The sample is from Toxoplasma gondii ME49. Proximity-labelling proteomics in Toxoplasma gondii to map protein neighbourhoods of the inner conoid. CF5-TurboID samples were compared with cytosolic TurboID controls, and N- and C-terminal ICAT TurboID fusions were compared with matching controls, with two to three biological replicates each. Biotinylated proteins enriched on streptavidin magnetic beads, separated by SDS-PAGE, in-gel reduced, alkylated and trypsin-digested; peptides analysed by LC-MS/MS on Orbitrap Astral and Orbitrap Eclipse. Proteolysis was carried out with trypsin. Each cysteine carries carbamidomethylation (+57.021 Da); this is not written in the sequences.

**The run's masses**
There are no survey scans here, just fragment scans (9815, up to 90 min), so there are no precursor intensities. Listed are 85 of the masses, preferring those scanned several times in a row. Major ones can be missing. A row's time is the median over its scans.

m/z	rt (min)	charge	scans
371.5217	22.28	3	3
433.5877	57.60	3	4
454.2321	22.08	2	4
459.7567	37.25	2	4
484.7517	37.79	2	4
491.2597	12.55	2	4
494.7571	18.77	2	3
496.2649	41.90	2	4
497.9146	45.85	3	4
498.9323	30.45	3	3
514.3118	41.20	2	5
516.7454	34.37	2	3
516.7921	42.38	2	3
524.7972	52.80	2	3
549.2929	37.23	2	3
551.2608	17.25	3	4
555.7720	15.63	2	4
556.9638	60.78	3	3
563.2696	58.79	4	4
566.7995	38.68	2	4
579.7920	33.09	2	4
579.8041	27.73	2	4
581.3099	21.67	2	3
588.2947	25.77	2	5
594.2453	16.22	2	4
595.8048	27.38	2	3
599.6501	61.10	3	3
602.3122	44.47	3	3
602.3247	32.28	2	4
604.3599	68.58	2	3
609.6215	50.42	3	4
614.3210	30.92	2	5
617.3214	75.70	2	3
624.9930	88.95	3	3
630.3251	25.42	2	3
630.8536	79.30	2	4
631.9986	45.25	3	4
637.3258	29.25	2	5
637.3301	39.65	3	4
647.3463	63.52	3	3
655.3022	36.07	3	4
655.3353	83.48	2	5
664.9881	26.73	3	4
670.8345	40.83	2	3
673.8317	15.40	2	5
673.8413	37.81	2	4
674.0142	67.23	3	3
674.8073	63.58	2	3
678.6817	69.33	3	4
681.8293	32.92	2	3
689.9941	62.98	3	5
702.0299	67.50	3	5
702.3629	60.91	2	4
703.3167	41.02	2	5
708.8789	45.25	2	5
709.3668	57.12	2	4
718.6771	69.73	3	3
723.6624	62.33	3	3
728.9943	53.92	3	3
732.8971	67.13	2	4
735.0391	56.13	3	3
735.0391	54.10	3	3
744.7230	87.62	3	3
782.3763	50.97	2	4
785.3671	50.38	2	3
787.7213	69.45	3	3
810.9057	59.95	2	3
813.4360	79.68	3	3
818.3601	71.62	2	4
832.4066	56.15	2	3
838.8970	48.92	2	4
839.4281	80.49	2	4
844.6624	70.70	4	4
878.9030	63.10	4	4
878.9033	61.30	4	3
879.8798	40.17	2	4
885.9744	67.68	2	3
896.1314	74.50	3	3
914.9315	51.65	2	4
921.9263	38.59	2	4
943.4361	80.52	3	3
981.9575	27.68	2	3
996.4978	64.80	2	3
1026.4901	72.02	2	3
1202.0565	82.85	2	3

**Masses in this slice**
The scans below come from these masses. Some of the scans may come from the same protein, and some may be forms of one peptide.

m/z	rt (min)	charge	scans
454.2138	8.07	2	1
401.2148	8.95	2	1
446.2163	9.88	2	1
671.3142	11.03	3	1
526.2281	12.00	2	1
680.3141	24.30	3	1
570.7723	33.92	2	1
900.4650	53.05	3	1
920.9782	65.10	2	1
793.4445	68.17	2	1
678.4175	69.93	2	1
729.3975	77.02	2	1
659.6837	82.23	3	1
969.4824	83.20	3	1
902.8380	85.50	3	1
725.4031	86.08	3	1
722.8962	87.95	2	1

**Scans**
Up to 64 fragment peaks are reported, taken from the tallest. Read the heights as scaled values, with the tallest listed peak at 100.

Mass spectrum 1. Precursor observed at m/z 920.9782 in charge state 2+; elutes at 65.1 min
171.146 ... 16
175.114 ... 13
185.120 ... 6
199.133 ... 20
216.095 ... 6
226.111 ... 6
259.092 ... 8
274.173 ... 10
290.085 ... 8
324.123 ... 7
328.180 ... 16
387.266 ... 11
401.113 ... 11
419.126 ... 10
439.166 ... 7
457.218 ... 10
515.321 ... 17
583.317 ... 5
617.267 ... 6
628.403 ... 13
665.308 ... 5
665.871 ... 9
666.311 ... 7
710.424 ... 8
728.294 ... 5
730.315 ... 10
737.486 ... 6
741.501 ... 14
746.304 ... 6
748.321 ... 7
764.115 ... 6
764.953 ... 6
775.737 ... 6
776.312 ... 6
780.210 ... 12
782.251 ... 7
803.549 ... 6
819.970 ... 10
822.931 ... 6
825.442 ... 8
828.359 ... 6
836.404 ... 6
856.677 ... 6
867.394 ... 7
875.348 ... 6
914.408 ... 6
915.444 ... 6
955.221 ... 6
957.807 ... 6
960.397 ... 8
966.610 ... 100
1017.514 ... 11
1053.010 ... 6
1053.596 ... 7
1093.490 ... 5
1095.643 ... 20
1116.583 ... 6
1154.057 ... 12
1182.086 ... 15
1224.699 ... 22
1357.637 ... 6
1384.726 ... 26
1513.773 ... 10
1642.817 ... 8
Assignments: internal EEC-18 at 401.113 | internal EEC at 419.126 | b5 at 617.267 | b6-18 at 728.294 | y6 at 741.501 | b6 at 746.304 | b7 at 875.348 | y8 at 966.610 | y9 at 1095.643 | y10 at 1224.699 | y11 at 1384.726 | y12 at 1513.773 | y13 at 1642.817
Top candidate: VVEECEEPQLLQLVR [99%]
Protein: Pumilio-family RNA binding repeat-containing protein (TGME49_260600, S8F7J5)

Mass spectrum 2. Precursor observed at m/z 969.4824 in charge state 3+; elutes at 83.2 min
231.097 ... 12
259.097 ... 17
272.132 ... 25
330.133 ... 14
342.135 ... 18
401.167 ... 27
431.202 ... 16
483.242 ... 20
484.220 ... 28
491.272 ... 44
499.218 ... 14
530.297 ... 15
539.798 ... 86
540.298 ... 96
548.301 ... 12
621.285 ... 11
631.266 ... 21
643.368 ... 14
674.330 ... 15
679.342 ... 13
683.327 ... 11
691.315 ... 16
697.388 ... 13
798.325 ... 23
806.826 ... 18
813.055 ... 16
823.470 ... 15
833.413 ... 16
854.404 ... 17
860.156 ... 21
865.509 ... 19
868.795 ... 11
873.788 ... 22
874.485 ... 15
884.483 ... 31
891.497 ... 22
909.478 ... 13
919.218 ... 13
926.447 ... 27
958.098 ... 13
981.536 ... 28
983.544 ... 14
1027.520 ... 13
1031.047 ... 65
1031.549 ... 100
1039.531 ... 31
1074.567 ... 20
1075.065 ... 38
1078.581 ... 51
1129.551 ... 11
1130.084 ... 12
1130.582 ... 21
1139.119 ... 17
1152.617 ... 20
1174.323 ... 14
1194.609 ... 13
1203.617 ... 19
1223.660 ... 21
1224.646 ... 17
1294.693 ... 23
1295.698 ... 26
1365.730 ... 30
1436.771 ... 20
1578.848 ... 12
Assignments: b4 at 401.167 | b6 at 631.266 | y8 at 926.447 | y21^2 at 1031.047 | y21^2 isotope at 1031.549 | y9 at 1039.531 | y22^2 at 1074.567 | y22^2 isotope at 1075.065 | y23-17^2 at 1130.084 | y23-17^2 isotope at 1130.582 | y10 at 1152.617 | y24-17^2 at 1194.609 | y11 at 1223.660 | y12 at 1294.693 | y12 isotope at 1295.698 | y13 at 1365.730 | y14 at 1436.771 | y16 at 1578.848
Top candidate: AAEETEQSPANLSAAAAAALLQDAHAAWK [90%]
Protein: Pumilio-family RNA binding repeat-containing protein (TGME49_260600, S8F7J5)

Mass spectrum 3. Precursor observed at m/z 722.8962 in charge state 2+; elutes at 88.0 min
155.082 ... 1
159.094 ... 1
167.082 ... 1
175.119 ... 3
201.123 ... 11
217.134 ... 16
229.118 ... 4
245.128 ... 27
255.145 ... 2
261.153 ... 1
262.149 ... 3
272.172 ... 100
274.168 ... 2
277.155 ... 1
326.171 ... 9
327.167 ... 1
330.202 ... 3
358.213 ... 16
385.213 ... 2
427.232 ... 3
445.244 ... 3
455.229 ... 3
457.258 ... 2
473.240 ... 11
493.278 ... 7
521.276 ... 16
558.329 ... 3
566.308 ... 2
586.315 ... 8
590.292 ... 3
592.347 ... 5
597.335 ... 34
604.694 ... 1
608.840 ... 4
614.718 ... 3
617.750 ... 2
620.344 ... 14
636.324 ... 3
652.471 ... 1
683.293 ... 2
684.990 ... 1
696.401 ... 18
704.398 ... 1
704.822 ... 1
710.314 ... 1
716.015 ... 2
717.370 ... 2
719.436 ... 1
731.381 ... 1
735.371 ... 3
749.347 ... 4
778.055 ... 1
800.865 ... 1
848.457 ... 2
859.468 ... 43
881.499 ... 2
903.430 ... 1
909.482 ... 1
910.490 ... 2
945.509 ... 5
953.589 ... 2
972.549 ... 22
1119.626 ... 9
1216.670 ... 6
Assignments: y1 at 175.119 | a2 at 201.123 | internal PF-28 at 217.134 | b2 at 229.118 | internal PF at 245.128 | y2-17 at 255.145 | y2 at 272.172 | internal LY at 277.155 | b3 at 326.171 | internal LPF at 358.213 | a4 at 445.244 | b4-18 at 455.229 | b4 at 473.240 | internal PFLY at 521.276 | y5 at 597.335 | y10^2 at 608.840 | internal PFLYV at 620.344 | y6 at 696.401 | b6-18 at 731.381 | b7 at 848.457 | y7 at 859.468 | b8 at 945.509 | y8 at 972.549 | y9 at 1119.626 | y10 at 1216.670
Top candidate: DLPFLYVPLDPR [99%]
Protein: Choline transporter-like protein (TGME49_220930, S8FAW6)

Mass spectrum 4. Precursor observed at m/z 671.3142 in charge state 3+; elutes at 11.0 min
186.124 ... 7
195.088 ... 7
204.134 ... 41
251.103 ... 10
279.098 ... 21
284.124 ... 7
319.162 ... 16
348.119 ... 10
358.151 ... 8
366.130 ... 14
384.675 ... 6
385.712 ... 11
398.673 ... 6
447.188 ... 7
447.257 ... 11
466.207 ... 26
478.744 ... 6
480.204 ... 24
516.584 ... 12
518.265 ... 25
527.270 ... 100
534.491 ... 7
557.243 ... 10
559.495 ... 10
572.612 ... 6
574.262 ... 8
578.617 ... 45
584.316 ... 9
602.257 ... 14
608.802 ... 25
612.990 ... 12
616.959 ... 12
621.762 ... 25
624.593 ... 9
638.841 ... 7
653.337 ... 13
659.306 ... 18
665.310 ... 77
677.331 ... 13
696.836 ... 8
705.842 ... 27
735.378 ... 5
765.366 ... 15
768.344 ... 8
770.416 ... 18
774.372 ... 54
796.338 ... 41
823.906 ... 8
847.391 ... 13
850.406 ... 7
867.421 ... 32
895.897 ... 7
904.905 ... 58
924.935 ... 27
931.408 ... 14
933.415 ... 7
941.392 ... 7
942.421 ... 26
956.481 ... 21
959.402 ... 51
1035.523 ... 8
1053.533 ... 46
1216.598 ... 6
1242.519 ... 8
Assignments: y2-18 at 186.124 | internal HG at 195.088 | y2 at 204.134 | a2 at 251.103 | b2 at 279.098 | internal PGE at 284.124 | y3 at 319.162 | b3-18 at 348.119 | internal GHY at 358.151 | b3 at 366.130 | y7^2 at 385.712 | b7^2 at 398.673 | b4-18 at 447.188 | y4 at 447.257 | y9^2 at 478.744 | b8^2 at 480.204 | y10-18^2 at 518.265 | y10^2 at 527.270 | b10^2 at 557.243 | a5 at 574.262 | y16^3 at 578.617 | y5 at 584.316 | b5 at 602.257 | y11^2 at 608.802 | y17^3 at 616.959 | b11^2 at 621.762 | y6-18 at 653.337 | precursor-18^3 at 665.310 | y12^2 at 677.331 | y13-18^2 at 696.836 | y13^2 at 705.842 | y14-18^2 at 765.366 | a7 at 768.344 | y7 at 770.416 | y14^2 at 774.372 | b7 at 796.338 | y15^2 at 823.906 | b15^2 at 847.391 | y16^2 at 867.421 | b16-18^2 at 895.897 | b16^2 at 904.905 | y17^2 at 924.935 | a8 at 931.408 | b17^2 at 933.415 | b8-18 at 941.392 | y9 at 956.481 | b8 at 959.402 | y10-18 at 1035.523 | y10 at 1053.533 | y11 at 1216.598 | b11 at 1242.519
Top candidate: YDSVHGHYPGEVSHKDGK [99%]
Protein: Glyceraldehyde-3-phosphate dehydrogenase (GAPDH1, A0A125YJ40)

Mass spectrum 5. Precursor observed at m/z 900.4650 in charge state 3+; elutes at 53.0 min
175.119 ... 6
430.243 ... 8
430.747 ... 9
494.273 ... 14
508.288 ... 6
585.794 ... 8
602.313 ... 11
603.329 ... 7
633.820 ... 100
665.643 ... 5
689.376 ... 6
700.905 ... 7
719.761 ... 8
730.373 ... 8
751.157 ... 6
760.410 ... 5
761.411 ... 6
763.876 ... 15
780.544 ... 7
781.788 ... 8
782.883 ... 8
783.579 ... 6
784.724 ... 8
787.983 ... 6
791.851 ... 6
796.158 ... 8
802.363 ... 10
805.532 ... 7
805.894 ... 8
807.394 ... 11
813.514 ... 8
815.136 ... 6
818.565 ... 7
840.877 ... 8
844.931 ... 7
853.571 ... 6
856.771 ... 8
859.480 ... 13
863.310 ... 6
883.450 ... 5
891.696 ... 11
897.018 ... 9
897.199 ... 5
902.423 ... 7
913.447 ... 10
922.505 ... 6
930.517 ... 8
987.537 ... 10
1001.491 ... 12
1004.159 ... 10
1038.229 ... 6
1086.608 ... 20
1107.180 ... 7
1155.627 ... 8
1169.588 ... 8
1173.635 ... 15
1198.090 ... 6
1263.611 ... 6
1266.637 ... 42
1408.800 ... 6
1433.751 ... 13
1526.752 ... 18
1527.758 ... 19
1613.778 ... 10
Assignments: b10^2 at 430.243 | b10^2 isotope at 430.747 | b12^2 at 494.273 | y6 at 602.313 | y14^2 at 633.820 | b8 at 689.376 | y8 at 730.373 | b9 at 760.410 | y16^2 at 763.876 | y17^2 at 807.394 | b10 at 859.480 | y10 at 902.423 | b11 at 930.517 | b12 at 987.537 | y11 at 1001.491 | b13 at 1086.608 | b14-18 at 1155.627 | y13 at 1169.588 | b14 at 1173.635 | y14 at 1266.637 | b16 at 1433.751 | y16 at 1526.752 | y16 isotope at 1527.758 | y17 at 1613.778
Top candidate: AHGAVGPVAVAGVSPYPPAVGDGAPSDVGK [90%]
Protein: Bromodomain-containing protein (TGME49_264640, S8GH82)

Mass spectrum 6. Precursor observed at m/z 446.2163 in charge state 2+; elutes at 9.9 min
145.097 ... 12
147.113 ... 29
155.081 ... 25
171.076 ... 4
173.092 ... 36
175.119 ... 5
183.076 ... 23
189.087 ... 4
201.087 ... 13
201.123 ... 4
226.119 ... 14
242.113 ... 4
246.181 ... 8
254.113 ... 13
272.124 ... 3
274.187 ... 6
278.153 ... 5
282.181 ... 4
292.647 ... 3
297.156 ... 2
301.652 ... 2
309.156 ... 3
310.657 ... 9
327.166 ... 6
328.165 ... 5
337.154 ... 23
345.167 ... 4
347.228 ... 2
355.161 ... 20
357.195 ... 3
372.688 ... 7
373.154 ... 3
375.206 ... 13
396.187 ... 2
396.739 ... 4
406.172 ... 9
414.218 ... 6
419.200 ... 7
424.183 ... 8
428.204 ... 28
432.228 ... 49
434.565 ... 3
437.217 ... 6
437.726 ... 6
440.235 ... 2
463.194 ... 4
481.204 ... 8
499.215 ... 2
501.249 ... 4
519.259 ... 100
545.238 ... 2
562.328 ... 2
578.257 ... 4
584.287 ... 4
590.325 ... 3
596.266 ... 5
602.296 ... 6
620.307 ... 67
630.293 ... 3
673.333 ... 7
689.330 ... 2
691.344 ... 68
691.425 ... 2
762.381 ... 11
Assignments: y1 at 147.113 | internal GP at 155.081 | internal TS-18 at 171.076 | a2 at 173.092 | b2-18 at 183.076 | internal TS at 189.087 | b2 at 201.087 | internal SGP at 242.113 | b3-18 at 254.113 | b3 at 272.124 | y2 at 278.153 | y6-18^2 at 301.652 | y6^2 at 310.657 | b4-18 at 355.161 | y3-18 at 357.195 | y8-18^2 at 372.688 | internal SGPM at 373.154 | y3 at 375.206 | y4-18 at 414.218 | y4 at 432.228 | b6-18 at 499.215 | y5-18 at 501.249 | y5 at 519.259 | b7-18 at 596.266 | y6-18 at 602.296 | y6 at 620.307 | y7-18 at 673.333 | y7 at 691.344 | y8 at 762.381
Top candidate: EAATSGPMK [99%]
Protein: Glyceraldehyde-3-phosphate dehydrogenase (GAPDH1, A0A125YJ40)

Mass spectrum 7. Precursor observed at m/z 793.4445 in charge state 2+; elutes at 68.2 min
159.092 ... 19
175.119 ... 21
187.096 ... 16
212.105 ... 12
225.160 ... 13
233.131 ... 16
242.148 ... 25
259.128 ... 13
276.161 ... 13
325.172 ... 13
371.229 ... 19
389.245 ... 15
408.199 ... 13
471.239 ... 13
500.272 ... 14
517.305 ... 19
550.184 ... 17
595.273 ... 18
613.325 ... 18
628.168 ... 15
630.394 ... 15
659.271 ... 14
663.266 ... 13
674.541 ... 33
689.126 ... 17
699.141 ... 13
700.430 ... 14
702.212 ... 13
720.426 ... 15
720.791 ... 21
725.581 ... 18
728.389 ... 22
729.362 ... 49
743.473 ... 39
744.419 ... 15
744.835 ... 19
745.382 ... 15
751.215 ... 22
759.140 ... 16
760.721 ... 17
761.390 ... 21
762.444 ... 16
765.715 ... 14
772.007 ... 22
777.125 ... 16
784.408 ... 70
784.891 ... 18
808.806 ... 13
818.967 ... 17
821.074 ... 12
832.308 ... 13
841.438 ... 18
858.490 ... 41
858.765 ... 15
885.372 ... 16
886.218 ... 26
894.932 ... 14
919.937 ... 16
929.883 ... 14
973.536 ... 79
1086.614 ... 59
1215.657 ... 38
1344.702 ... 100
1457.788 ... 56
Assignments: y1 at 175.119 | b2-17 at 225.160 | b3 at 371.229 | b4 at 500.272 | y4 at 517.305 | y5 at 630.394 | b6 at 728.389 | y6 at 743.473 | y8 at 973.536 | y9 at 1086.614 | y10 at 1215.657 | y11 at 1344.702 | y12 at 1457.788
Top candidate: KLEEIDDLLQLTR [99%]
Protein: MAG1 (MAG1, S8F4K6)

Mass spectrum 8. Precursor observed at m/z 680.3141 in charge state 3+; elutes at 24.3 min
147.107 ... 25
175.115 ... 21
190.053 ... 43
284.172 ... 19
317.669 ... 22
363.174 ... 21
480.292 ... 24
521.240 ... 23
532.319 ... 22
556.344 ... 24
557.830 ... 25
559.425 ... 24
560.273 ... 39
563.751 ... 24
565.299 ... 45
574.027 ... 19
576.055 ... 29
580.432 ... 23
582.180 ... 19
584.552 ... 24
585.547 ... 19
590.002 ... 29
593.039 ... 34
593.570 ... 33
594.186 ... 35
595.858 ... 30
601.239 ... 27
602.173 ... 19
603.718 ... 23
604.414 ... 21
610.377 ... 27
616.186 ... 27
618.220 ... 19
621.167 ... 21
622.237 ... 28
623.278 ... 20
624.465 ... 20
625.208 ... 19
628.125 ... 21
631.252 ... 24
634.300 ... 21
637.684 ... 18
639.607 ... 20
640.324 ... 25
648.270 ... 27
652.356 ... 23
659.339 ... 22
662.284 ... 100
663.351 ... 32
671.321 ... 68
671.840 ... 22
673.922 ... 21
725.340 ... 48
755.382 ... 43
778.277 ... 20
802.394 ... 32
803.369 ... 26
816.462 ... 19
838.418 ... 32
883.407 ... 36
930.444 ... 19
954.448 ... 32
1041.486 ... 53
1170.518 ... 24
Assignments: y2 at 284.172 | b6^2 at 363.174 | y4 at 480.292 | y9^2 at 521.240 | y5 at 640.324 | b6 at 725.340 | b7 at 838.418 | y7 at 883.407 | y8 at 954.448 | y9 at 1041.486
Top candidate: HLSQVCLCSAQDCPVHK [99%]
Protein: Uncharacterized protein (TGME49_244690, S8GPU2)

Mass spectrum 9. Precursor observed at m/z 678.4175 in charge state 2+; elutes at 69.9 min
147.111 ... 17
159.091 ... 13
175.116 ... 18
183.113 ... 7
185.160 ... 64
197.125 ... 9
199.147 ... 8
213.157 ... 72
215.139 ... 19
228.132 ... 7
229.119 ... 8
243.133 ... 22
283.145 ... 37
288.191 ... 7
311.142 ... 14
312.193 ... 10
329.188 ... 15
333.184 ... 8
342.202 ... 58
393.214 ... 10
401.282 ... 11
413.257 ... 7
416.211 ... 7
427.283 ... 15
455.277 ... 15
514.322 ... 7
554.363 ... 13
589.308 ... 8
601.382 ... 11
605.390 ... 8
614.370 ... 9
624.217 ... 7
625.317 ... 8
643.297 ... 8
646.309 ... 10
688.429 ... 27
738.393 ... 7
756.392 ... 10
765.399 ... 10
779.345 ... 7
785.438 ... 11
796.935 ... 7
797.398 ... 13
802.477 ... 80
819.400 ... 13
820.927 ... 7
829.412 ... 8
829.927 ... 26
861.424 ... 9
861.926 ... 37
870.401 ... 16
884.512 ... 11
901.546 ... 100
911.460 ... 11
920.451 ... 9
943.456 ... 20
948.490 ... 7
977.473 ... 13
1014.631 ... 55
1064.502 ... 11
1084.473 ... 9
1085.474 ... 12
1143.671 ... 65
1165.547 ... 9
Assignments: y1 at 175.116 | b2 at 213.157 | internal LE-28 at 215.139 | internal LE at 243.133 | b3 at 342.202 | y3 at 401.282 | b4 at 455.277 | b5 at 554.363 | y6 at 688.429 | b7-17 at 738.393 | y7-17 at 785.438 | y7 at 802.477 | y8-17 at 884.512 | y8 at 901.546 | y9 at 1014.631 | y10 at 1143.671
Top candidate: VLEIVNSSLLLR [99%]
Protein: Uncharacterized protein (TGME49_244690, S8GPU2)
Looks chimeric with: INTQWLLTSGTTEANAWK (3+), giving y1 at 147.111 | b2 at 228.132 | y5 at 589.308 | y7 at 819.400 | y8 at 920.451 | y9 at 977.473 | y10 at 1064.502 | y11 at 1165.547

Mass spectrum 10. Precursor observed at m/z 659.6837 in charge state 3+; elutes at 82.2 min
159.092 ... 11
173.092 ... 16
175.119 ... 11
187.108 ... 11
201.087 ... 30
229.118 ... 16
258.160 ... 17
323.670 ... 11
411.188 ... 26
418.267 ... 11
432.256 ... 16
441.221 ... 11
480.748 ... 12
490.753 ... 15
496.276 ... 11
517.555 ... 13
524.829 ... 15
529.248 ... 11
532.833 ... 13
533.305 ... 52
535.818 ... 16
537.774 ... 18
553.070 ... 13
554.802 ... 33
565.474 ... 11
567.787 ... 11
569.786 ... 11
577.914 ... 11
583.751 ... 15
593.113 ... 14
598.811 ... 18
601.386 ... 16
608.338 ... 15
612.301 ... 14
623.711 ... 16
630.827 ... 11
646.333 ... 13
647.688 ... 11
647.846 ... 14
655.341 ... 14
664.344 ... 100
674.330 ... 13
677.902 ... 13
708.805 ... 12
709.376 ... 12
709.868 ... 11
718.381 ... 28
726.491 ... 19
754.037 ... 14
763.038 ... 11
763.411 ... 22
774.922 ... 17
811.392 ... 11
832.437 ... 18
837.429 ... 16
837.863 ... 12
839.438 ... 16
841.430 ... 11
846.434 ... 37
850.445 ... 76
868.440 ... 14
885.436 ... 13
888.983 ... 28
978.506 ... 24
Assignments: a2 at 173.092 | y1 at 175.119 | internal SV at 187.108 | b2 at 201.087 | internal LD at 229.118 | y6-18^2 at 323.670 | b4-18 at 411.188 | y4 at 432.256 | y9-18^2 at 480.748 | y5 at 533.305 | b11-18^2 at 598.811 | y6-18 at 646.333 | y6 at 664.344 | y13-18^2 at 709.376 | y13-17^2 at 709.868 | y13^2 at 718.381 | y7 at 763.411 | y14^2 at 774.922 | y15^2 at 832.437 | y8 at 850.445 | b8-18 at 868.440 | y16^2 at 888.983 | y9 at 978.506
Top candidate: EALDISKELQSVMTSVAR [99%]
Protein: Pumilio-family RNA binding repeat-containing protein (TGME49_260600, S8F7J5)

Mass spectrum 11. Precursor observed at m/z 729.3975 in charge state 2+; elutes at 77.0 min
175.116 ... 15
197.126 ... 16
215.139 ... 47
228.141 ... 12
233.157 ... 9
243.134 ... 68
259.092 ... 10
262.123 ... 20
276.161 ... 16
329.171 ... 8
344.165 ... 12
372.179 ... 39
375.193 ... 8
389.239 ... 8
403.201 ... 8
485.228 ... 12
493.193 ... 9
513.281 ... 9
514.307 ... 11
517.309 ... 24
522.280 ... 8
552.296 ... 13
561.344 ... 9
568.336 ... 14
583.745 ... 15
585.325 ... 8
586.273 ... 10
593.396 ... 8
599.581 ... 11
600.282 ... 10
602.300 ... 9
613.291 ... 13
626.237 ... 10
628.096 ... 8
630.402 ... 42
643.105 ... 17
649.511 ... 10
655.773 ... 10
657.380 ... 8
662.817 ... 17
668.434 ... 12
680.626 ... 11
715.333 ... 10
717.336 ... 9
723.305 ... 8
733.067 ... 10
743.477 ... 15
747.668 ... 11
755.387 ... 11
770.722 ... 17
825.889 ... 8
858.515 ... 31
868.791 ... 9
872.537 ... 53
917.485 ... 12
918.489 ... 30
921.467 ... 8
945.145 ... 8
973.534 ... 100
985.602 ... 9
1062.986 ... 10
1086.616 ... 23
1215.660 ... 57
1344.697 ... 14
Compared with scan 7, the neutral mass is about 128.09 Da lighter. The peaks in common include scan 7's y1, y4, y5, y6, y8, y9, y10 and y11. Moved by the same mass: scan 7's b3 to 243.134 (b2 here), b4 to 372.179 (b3 here), b6 to 600.282 (b5 here).
Assignments: y1 at 175.116 | a2 at 215.139 | b2 at 243.134 | internal EE at 259.092 | y2 at 276.161 | b3 at 372.179 | y4 at 517.309 | b5 at 600.282 | y5 at 630.402 | y6 at 743.477 | y7 at 858.515 | y8 at 973.534 | y9 at 1086.616 | y10 at 1215.660 | y11 at 1344.697
Top candidate: LEEIDDLLQLTR [99%]
Protein: MAG1 (MAG1, S8F4K6)

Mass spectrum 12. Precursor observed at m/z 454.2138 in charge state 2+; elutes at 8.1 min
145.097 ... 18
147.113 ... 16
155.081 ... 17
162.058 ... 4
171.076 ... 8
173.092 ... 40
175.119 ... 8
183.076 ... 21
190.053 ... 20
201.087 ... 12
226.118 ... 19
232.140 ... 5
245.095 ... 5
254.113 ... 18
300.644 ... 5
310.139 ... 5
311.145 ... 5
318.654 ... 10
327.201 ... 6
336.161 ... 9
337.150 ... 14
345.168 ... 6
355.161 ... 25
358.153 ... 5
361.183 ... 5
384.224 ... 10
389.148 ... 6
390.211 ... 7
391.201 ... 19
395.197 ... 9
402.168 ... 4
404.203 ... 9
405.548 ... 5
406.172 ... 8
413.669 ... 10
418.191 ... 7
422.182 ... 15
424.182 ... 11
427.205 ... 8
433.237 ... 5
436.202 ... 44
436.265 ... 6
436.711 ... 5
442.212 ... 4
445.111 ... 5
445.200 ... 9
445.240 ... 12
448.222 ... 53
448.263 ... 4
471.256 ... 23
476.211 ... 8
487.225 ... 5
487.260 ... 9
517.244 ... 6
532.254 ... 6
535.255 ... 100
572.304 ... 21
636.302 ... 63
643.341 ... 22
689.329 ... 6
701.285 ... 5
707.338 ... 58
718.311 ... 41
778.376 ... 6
Compared with scan 6, the neutral mass is about 16.00 Da heavier. Shared peaks include scan 6's b2 and y1. Shifted by that mass, divided by the ion's charge: that scan's y3 to 391.201, y4 to 448.222, y5 to 535.255, y6 to 636.302, y6^2 to 318.654.
Assignments: y1 at 147.113 | internal GP at 155.081 | a2 at 173.092 | b2-18 at 183.076 | b2 at 201.087 | internal PM[Oxidation] at 245.095 | b3-18 at 254.113 | y6-17^2 at 310.139 | y6^2 at 318.654 | y3-64 at 327.201 | y7-18^2 at 345.168 | b4-18 at 355.161 | y4-64 at 384.224 | internal SGPM[Oxidation] at 389.148 | y3 at 391.201 | y4 at 448.222 | y5-64 at 471.256 | y5-18 at 517.244 | y5 at 535.255 | y6-64 at 572.304 | y6 at 636.302 | y7-64 at 643.341 | y7-18 at 689.329 | y7 at 707.338 | y8 at 778.376
Top candidate: EAATSGPM[Oxidation]K [99%]
Protein: Glyceraldehyde-3-phosphate dehydrogenase (GAPDH1, A0A125YJ40)

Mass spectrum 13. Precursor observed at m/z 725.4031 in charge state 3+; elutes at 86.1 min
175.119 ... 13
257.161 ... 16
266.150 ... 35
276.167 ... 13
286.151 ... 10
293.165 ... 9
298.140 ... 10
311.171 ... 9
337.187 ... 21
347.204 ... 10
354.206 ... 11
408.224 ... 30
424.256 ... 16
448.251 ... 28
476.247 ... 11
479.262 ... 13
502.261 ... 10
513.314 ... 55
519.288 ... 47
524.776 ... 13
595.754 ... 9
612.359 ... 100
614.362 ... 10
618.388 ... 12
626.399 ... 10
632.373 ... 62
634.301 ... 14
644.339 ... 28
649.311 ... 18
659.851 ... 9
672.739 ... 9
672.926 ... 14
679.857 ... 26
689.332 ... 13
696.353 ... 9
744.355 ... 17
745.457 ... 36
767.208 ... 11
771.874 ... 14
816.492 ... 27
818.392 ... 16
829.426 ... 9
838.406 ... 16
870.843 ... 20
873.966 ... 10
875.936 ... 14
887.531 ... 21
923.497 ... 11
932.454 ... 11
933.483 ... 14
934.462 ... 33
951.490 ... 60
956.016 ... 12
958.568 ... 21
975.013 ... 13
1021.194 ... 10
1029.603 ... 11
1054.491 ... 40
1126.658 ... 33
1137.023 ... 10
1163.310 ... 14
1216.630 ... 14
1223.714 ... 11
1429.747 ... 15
Assignments: y1 at 175.119 | internal PPA at 266.150 | y2 at 276.167 | internal PAAA at 311.171 | internal PPAA at 337.187 | y3 at 347.204 | internal PPAAA at 408.224 | b5 at 424.256 | y4 at 448.251 | internal PPAAAA at 479.262 | y5-17 at 502.261 | y5 at 519.288 | y13^2 at 612.359 | y6-18 at 614.362 | y6 at 632.373 | y7 at 745.457 | y8 at 816.492 | b9 at 838.406 | y9 at 887.531 | a10 at 923.497 | b10-18 at 933.483 | b10-17 at 934.462 | b10 at 951.490 | y10 at 958.568 | y11 at 1029.603 | y12 at 1126.658 | b13 at 1216.630 | y13 at 1223.714 | b16 at 1429.747
Top candidate: GPLGVGDQNLPPAAAALLATATR [99%]
Protein: Pumilio-family RNA binding repeat-containing protein (TGME49_260600, S8F7J5)

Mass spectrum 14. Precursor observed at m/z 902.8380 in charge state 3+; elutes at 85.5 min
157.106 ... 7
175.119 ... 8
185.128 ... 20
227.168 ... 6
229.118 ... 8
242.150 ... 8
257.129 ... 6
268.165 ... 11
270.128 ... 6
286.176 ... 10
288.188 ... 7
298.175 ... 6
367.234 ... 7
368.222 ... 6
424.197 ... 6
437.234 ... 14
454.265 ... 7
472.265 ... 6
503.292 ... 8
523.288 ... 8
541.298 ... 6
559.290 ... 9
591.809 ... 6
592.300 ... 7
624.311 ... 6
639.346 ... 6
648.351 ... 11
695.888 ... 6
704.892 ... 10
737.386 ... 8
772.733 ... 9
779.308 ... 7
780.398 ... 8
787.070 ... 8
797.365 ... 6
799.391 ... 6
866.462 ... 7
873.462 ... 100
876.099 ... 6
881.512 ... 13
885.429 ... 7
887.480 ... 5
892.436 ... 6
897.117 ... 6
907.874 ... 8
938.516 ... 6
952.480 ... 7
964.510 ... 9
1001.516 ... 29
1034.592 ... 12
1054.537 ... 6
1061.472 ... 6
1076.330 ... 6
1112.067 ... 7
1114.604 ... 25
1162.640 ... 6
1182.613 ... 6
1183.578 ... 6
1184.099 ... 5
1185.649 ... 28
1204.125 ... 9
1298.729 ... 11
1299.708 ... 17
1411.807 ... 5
Assignments: y1 at 175.119 | b2 at 185.128 | internal QL at 242.150 | b3-18 at 268.165 | b3 at 286.176 | b4-18 at 367.234 | y7^2 at 437.234 | b5-18 at 454.265 | y4 at 503.292 | b6-18 at 541.298 | internal PAAQQQ at 624.311 | y7 at 873.462 | y8 at 1001.516 | y9 at 1114.604 | b12 at 1182.613 | y10 at 1185.649 | y11 at 1298.729 | y12 at 1411.807
Top candidate: ALTVSSPAAQQQLLLAIQPCLSQLR [99%]
Protein: Pumilio-family RNA binding repeat-containing protein (TGME49_260600, S8F7J5)

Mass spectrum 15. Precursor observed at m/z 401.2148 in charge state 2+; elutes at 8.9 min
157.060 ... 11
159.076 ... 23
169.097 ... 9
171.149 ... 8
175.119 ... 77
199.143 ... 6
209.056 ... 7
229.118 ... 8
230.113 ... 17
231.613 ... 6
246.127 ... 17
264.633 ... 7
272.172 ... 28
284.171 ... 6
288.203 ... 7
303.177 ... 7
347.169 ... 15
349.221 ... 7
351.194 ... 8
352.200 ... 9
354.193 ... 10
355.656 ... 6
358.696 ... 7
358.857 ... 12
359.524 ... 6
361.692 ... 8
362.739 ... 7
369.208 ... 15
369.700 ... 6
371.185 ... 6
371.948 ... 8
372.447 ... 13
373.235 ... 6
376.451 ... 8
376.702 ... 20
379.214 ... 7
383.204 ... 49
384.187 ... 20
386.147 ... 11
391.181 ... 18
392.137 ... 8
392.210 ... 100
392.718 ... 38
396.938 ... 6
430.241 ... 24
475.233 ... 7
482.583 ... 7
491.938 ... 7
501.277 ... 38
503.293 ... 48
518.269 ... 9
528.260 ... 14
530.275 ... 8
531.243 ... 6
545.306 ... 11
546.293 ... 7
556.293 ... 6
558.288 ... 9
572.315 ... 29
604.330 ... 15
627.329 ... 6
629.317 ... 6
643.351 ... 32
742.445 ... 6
Assignments: b2 at 159.076 | y1 at 175.119 | b3 at 230.113 | y2 at 272.172 | precursor-18^2 at 392.210 | y4 at 430.241 | y5 at 501.277 | y6 at 572.315 | y7 at 643.351
Top candidate: SAAAASAPR [99%]
Protein: Uncharacterized protein (TGME49_244690, S8GPU2)

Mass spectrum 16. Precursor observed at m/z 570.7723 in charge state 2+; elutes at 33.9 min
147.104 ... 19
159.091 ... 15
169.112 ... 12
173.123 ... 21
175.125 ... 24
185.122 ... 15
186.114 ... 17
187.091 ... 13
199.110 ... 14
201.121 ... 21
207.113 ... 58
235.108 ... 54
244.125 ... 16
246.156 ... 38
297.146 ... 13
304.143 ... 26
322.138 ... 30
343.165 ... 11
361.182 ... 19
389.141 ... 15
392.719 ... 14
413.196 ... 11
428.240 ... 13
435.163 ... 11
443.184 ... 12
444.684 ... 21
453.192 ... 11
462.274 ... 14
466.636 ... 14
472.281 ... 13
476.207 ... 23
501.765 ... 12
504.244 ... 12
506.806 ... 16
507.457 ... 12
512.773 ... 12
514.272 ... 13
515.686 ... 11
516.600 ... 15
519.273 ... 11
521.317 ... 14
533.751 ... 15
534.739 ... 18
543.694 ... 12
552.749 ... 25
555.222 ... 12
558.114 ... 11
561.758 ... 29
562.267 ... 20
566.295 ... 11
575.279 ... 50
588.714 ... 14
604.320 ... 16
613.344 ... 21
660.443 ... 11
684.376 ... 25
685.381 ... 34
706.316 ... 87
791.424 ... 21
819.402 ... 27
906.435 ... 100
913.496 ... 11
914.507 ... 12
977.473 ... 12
Assignments: internal SL at 201.121 | a2 at 207.113 | b2 at 235.108 | y2 at 246.156 | b3 at 322.138 | y3 at 361.182 | y4 at 476.207 | y5 at 575.279 | y6 at 706.316 | y7 at 819.402 | y8 at 906.435 | y9 at 977.473
Top candidate: YASLMVDDAR [99%]
Protein: Choline transporter-like protein (TGME49_220930, S8FAW6)

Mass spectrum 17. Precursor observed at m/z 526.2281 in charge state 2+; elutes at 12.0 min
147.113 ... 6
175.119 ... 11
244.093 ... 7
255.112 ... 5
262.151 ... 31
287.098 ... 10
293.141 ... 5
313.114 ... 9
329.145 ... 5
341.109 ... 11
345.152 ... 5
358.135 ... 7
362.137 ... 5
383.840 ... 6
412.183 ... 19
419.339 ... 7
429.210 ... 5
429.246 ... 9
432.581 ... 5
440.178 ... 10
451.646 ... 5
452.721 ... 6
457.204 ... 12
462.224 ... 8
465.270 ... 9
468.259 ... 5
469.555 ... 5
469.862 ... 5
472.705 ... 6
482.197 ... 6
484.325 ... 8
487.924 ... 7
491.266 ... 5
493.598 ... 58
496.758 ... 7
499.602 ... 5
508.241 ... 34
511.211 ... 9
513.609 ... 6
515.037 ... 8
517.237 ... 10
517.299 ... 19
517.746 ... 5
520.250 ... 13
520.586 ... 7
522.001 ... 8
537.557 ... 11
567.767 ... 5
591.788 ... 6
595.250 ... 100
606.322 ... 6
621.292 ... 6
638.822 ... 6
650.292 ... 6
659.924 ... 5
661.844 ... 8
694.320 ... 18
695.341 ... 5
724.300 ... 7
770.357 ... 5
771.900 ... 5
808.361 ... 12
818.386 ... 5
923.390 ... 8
Assignments: y1 at 175.119 | b3 at 244.093 | y2 at 262.151 | internal GDN at 287.098 | internal DNV at 329.145 | b4-17 at 341.109 | b4 at 358.135 | a5 at 429.210 | b5-17 at 440.178 | b5 at 457.204 | y9-17^2 at 482.197 | y5 at 595.250 | y6 at 694.320 | y7 at 808.361 | y8 at 923.390
Top candidate: AGDNVSMDSR [99%]
Protein: Pumilio-family RNA binding repeat-containing protein (TGME49_260600, S8F7J5)

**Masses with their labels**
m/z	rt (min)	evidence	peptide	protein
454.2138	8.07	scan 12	EAATSGPM[Oxidation]K	GAPDH1
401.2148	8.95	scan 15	SAAAASAPR	Uncharacterized protein (S8GPU2)
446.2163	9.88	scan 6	EAATSGPMK	GAPDH1
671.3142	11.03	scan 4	YDSVHGHYPGEVSHKDGK	GAPDH1
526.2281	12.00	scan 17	AGDNVSMDSR	Pumilio-family RNA binding repeat-containing protein (S8F7J5)
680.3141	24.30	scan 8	HLSQVCLCSAQDCPVHK	Uncharacterized protein (S8GPU2)
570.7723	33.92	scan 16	YASLMVDDAR	Choline transporter-like protein (S8FAW6)
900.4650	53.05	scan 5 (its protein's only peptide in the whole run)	AHGAVGPVAVAGVSPYPPAVGDGAPSDVGK	Bromodomain-containing protein (S8GH82) (rests on one peptide)
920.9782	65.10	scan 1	VVEECEEPQLLQLVR	Pumilio-family RNA binding repeat-containing protein (S8F7J5)
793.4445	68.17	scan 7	KLEEIDDLLQLTR	MAG1
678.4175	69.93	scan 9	VLEIVNSSLLLR	Uncharacterized protein (S8GPU2)
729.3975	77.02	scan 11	LEEIDDLLQLTR	MAG1
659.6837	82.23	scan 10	EALDISKELQSVMTSVAR	Pumilio-family RNA binding repeat-containing protein (S8F7J5)
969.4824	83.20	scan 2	AAEETEQSPANLSAAAAAALLQDAHAAWK	Pumilio-family RNA binding repeat-containing protein (S8F7J5)
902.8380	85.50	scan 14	ALTVSSPAAQQQLLLAIQPCLSQLR	Pumilio-family RNA binding repeat-containing protein (S8F7J5)
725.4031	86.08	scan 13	GPLGVGDQNLPPAAAALLATATR	Pumilio-family RNA binding repeat-containing protein (S8F7J5)
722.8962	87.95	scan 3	DLPFLYVPLDPR	Choline transporter-like protein (S8FAW6)

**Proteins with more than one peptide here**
- Scans 1, 2, 10, 13, 14 and 17: 6 peptides of Pumilio-family RNA binding repeat-containing protein (TGME49_260600, S8F7J5). These scans cover residues 376-404, 518-527, 914-936, 1224-1238, 1448-1472 and 1597-1614 of its 1676 residues.
- Scans 3 and 16: 2 peptides of Choline transporter-like protein (TGME49_220930, S8FAW6). These scans cover residues 128-139 and 142-151 of its 687 residues.
- Scans 4, 6 and 12: 2 peptides of Glyceraldehyde-3-phosphate dehydrogenase (GAPDH1, A0A125YJ40). These scans cover residues 197-214 and 415-423 of its 489 residues.
- Scans 7 and 11: 2 peptides of MAG1 (MAG1, S8F4K6). These scans cover residues 273-285 of its 452 residues.
- Scans 8, 9 and 15: 3 peptides of Uncharacterized protein (TGME49_244690, S8GPU2). These scans cover residues 295-303, 475-486 and 550-566 of its 623 residues.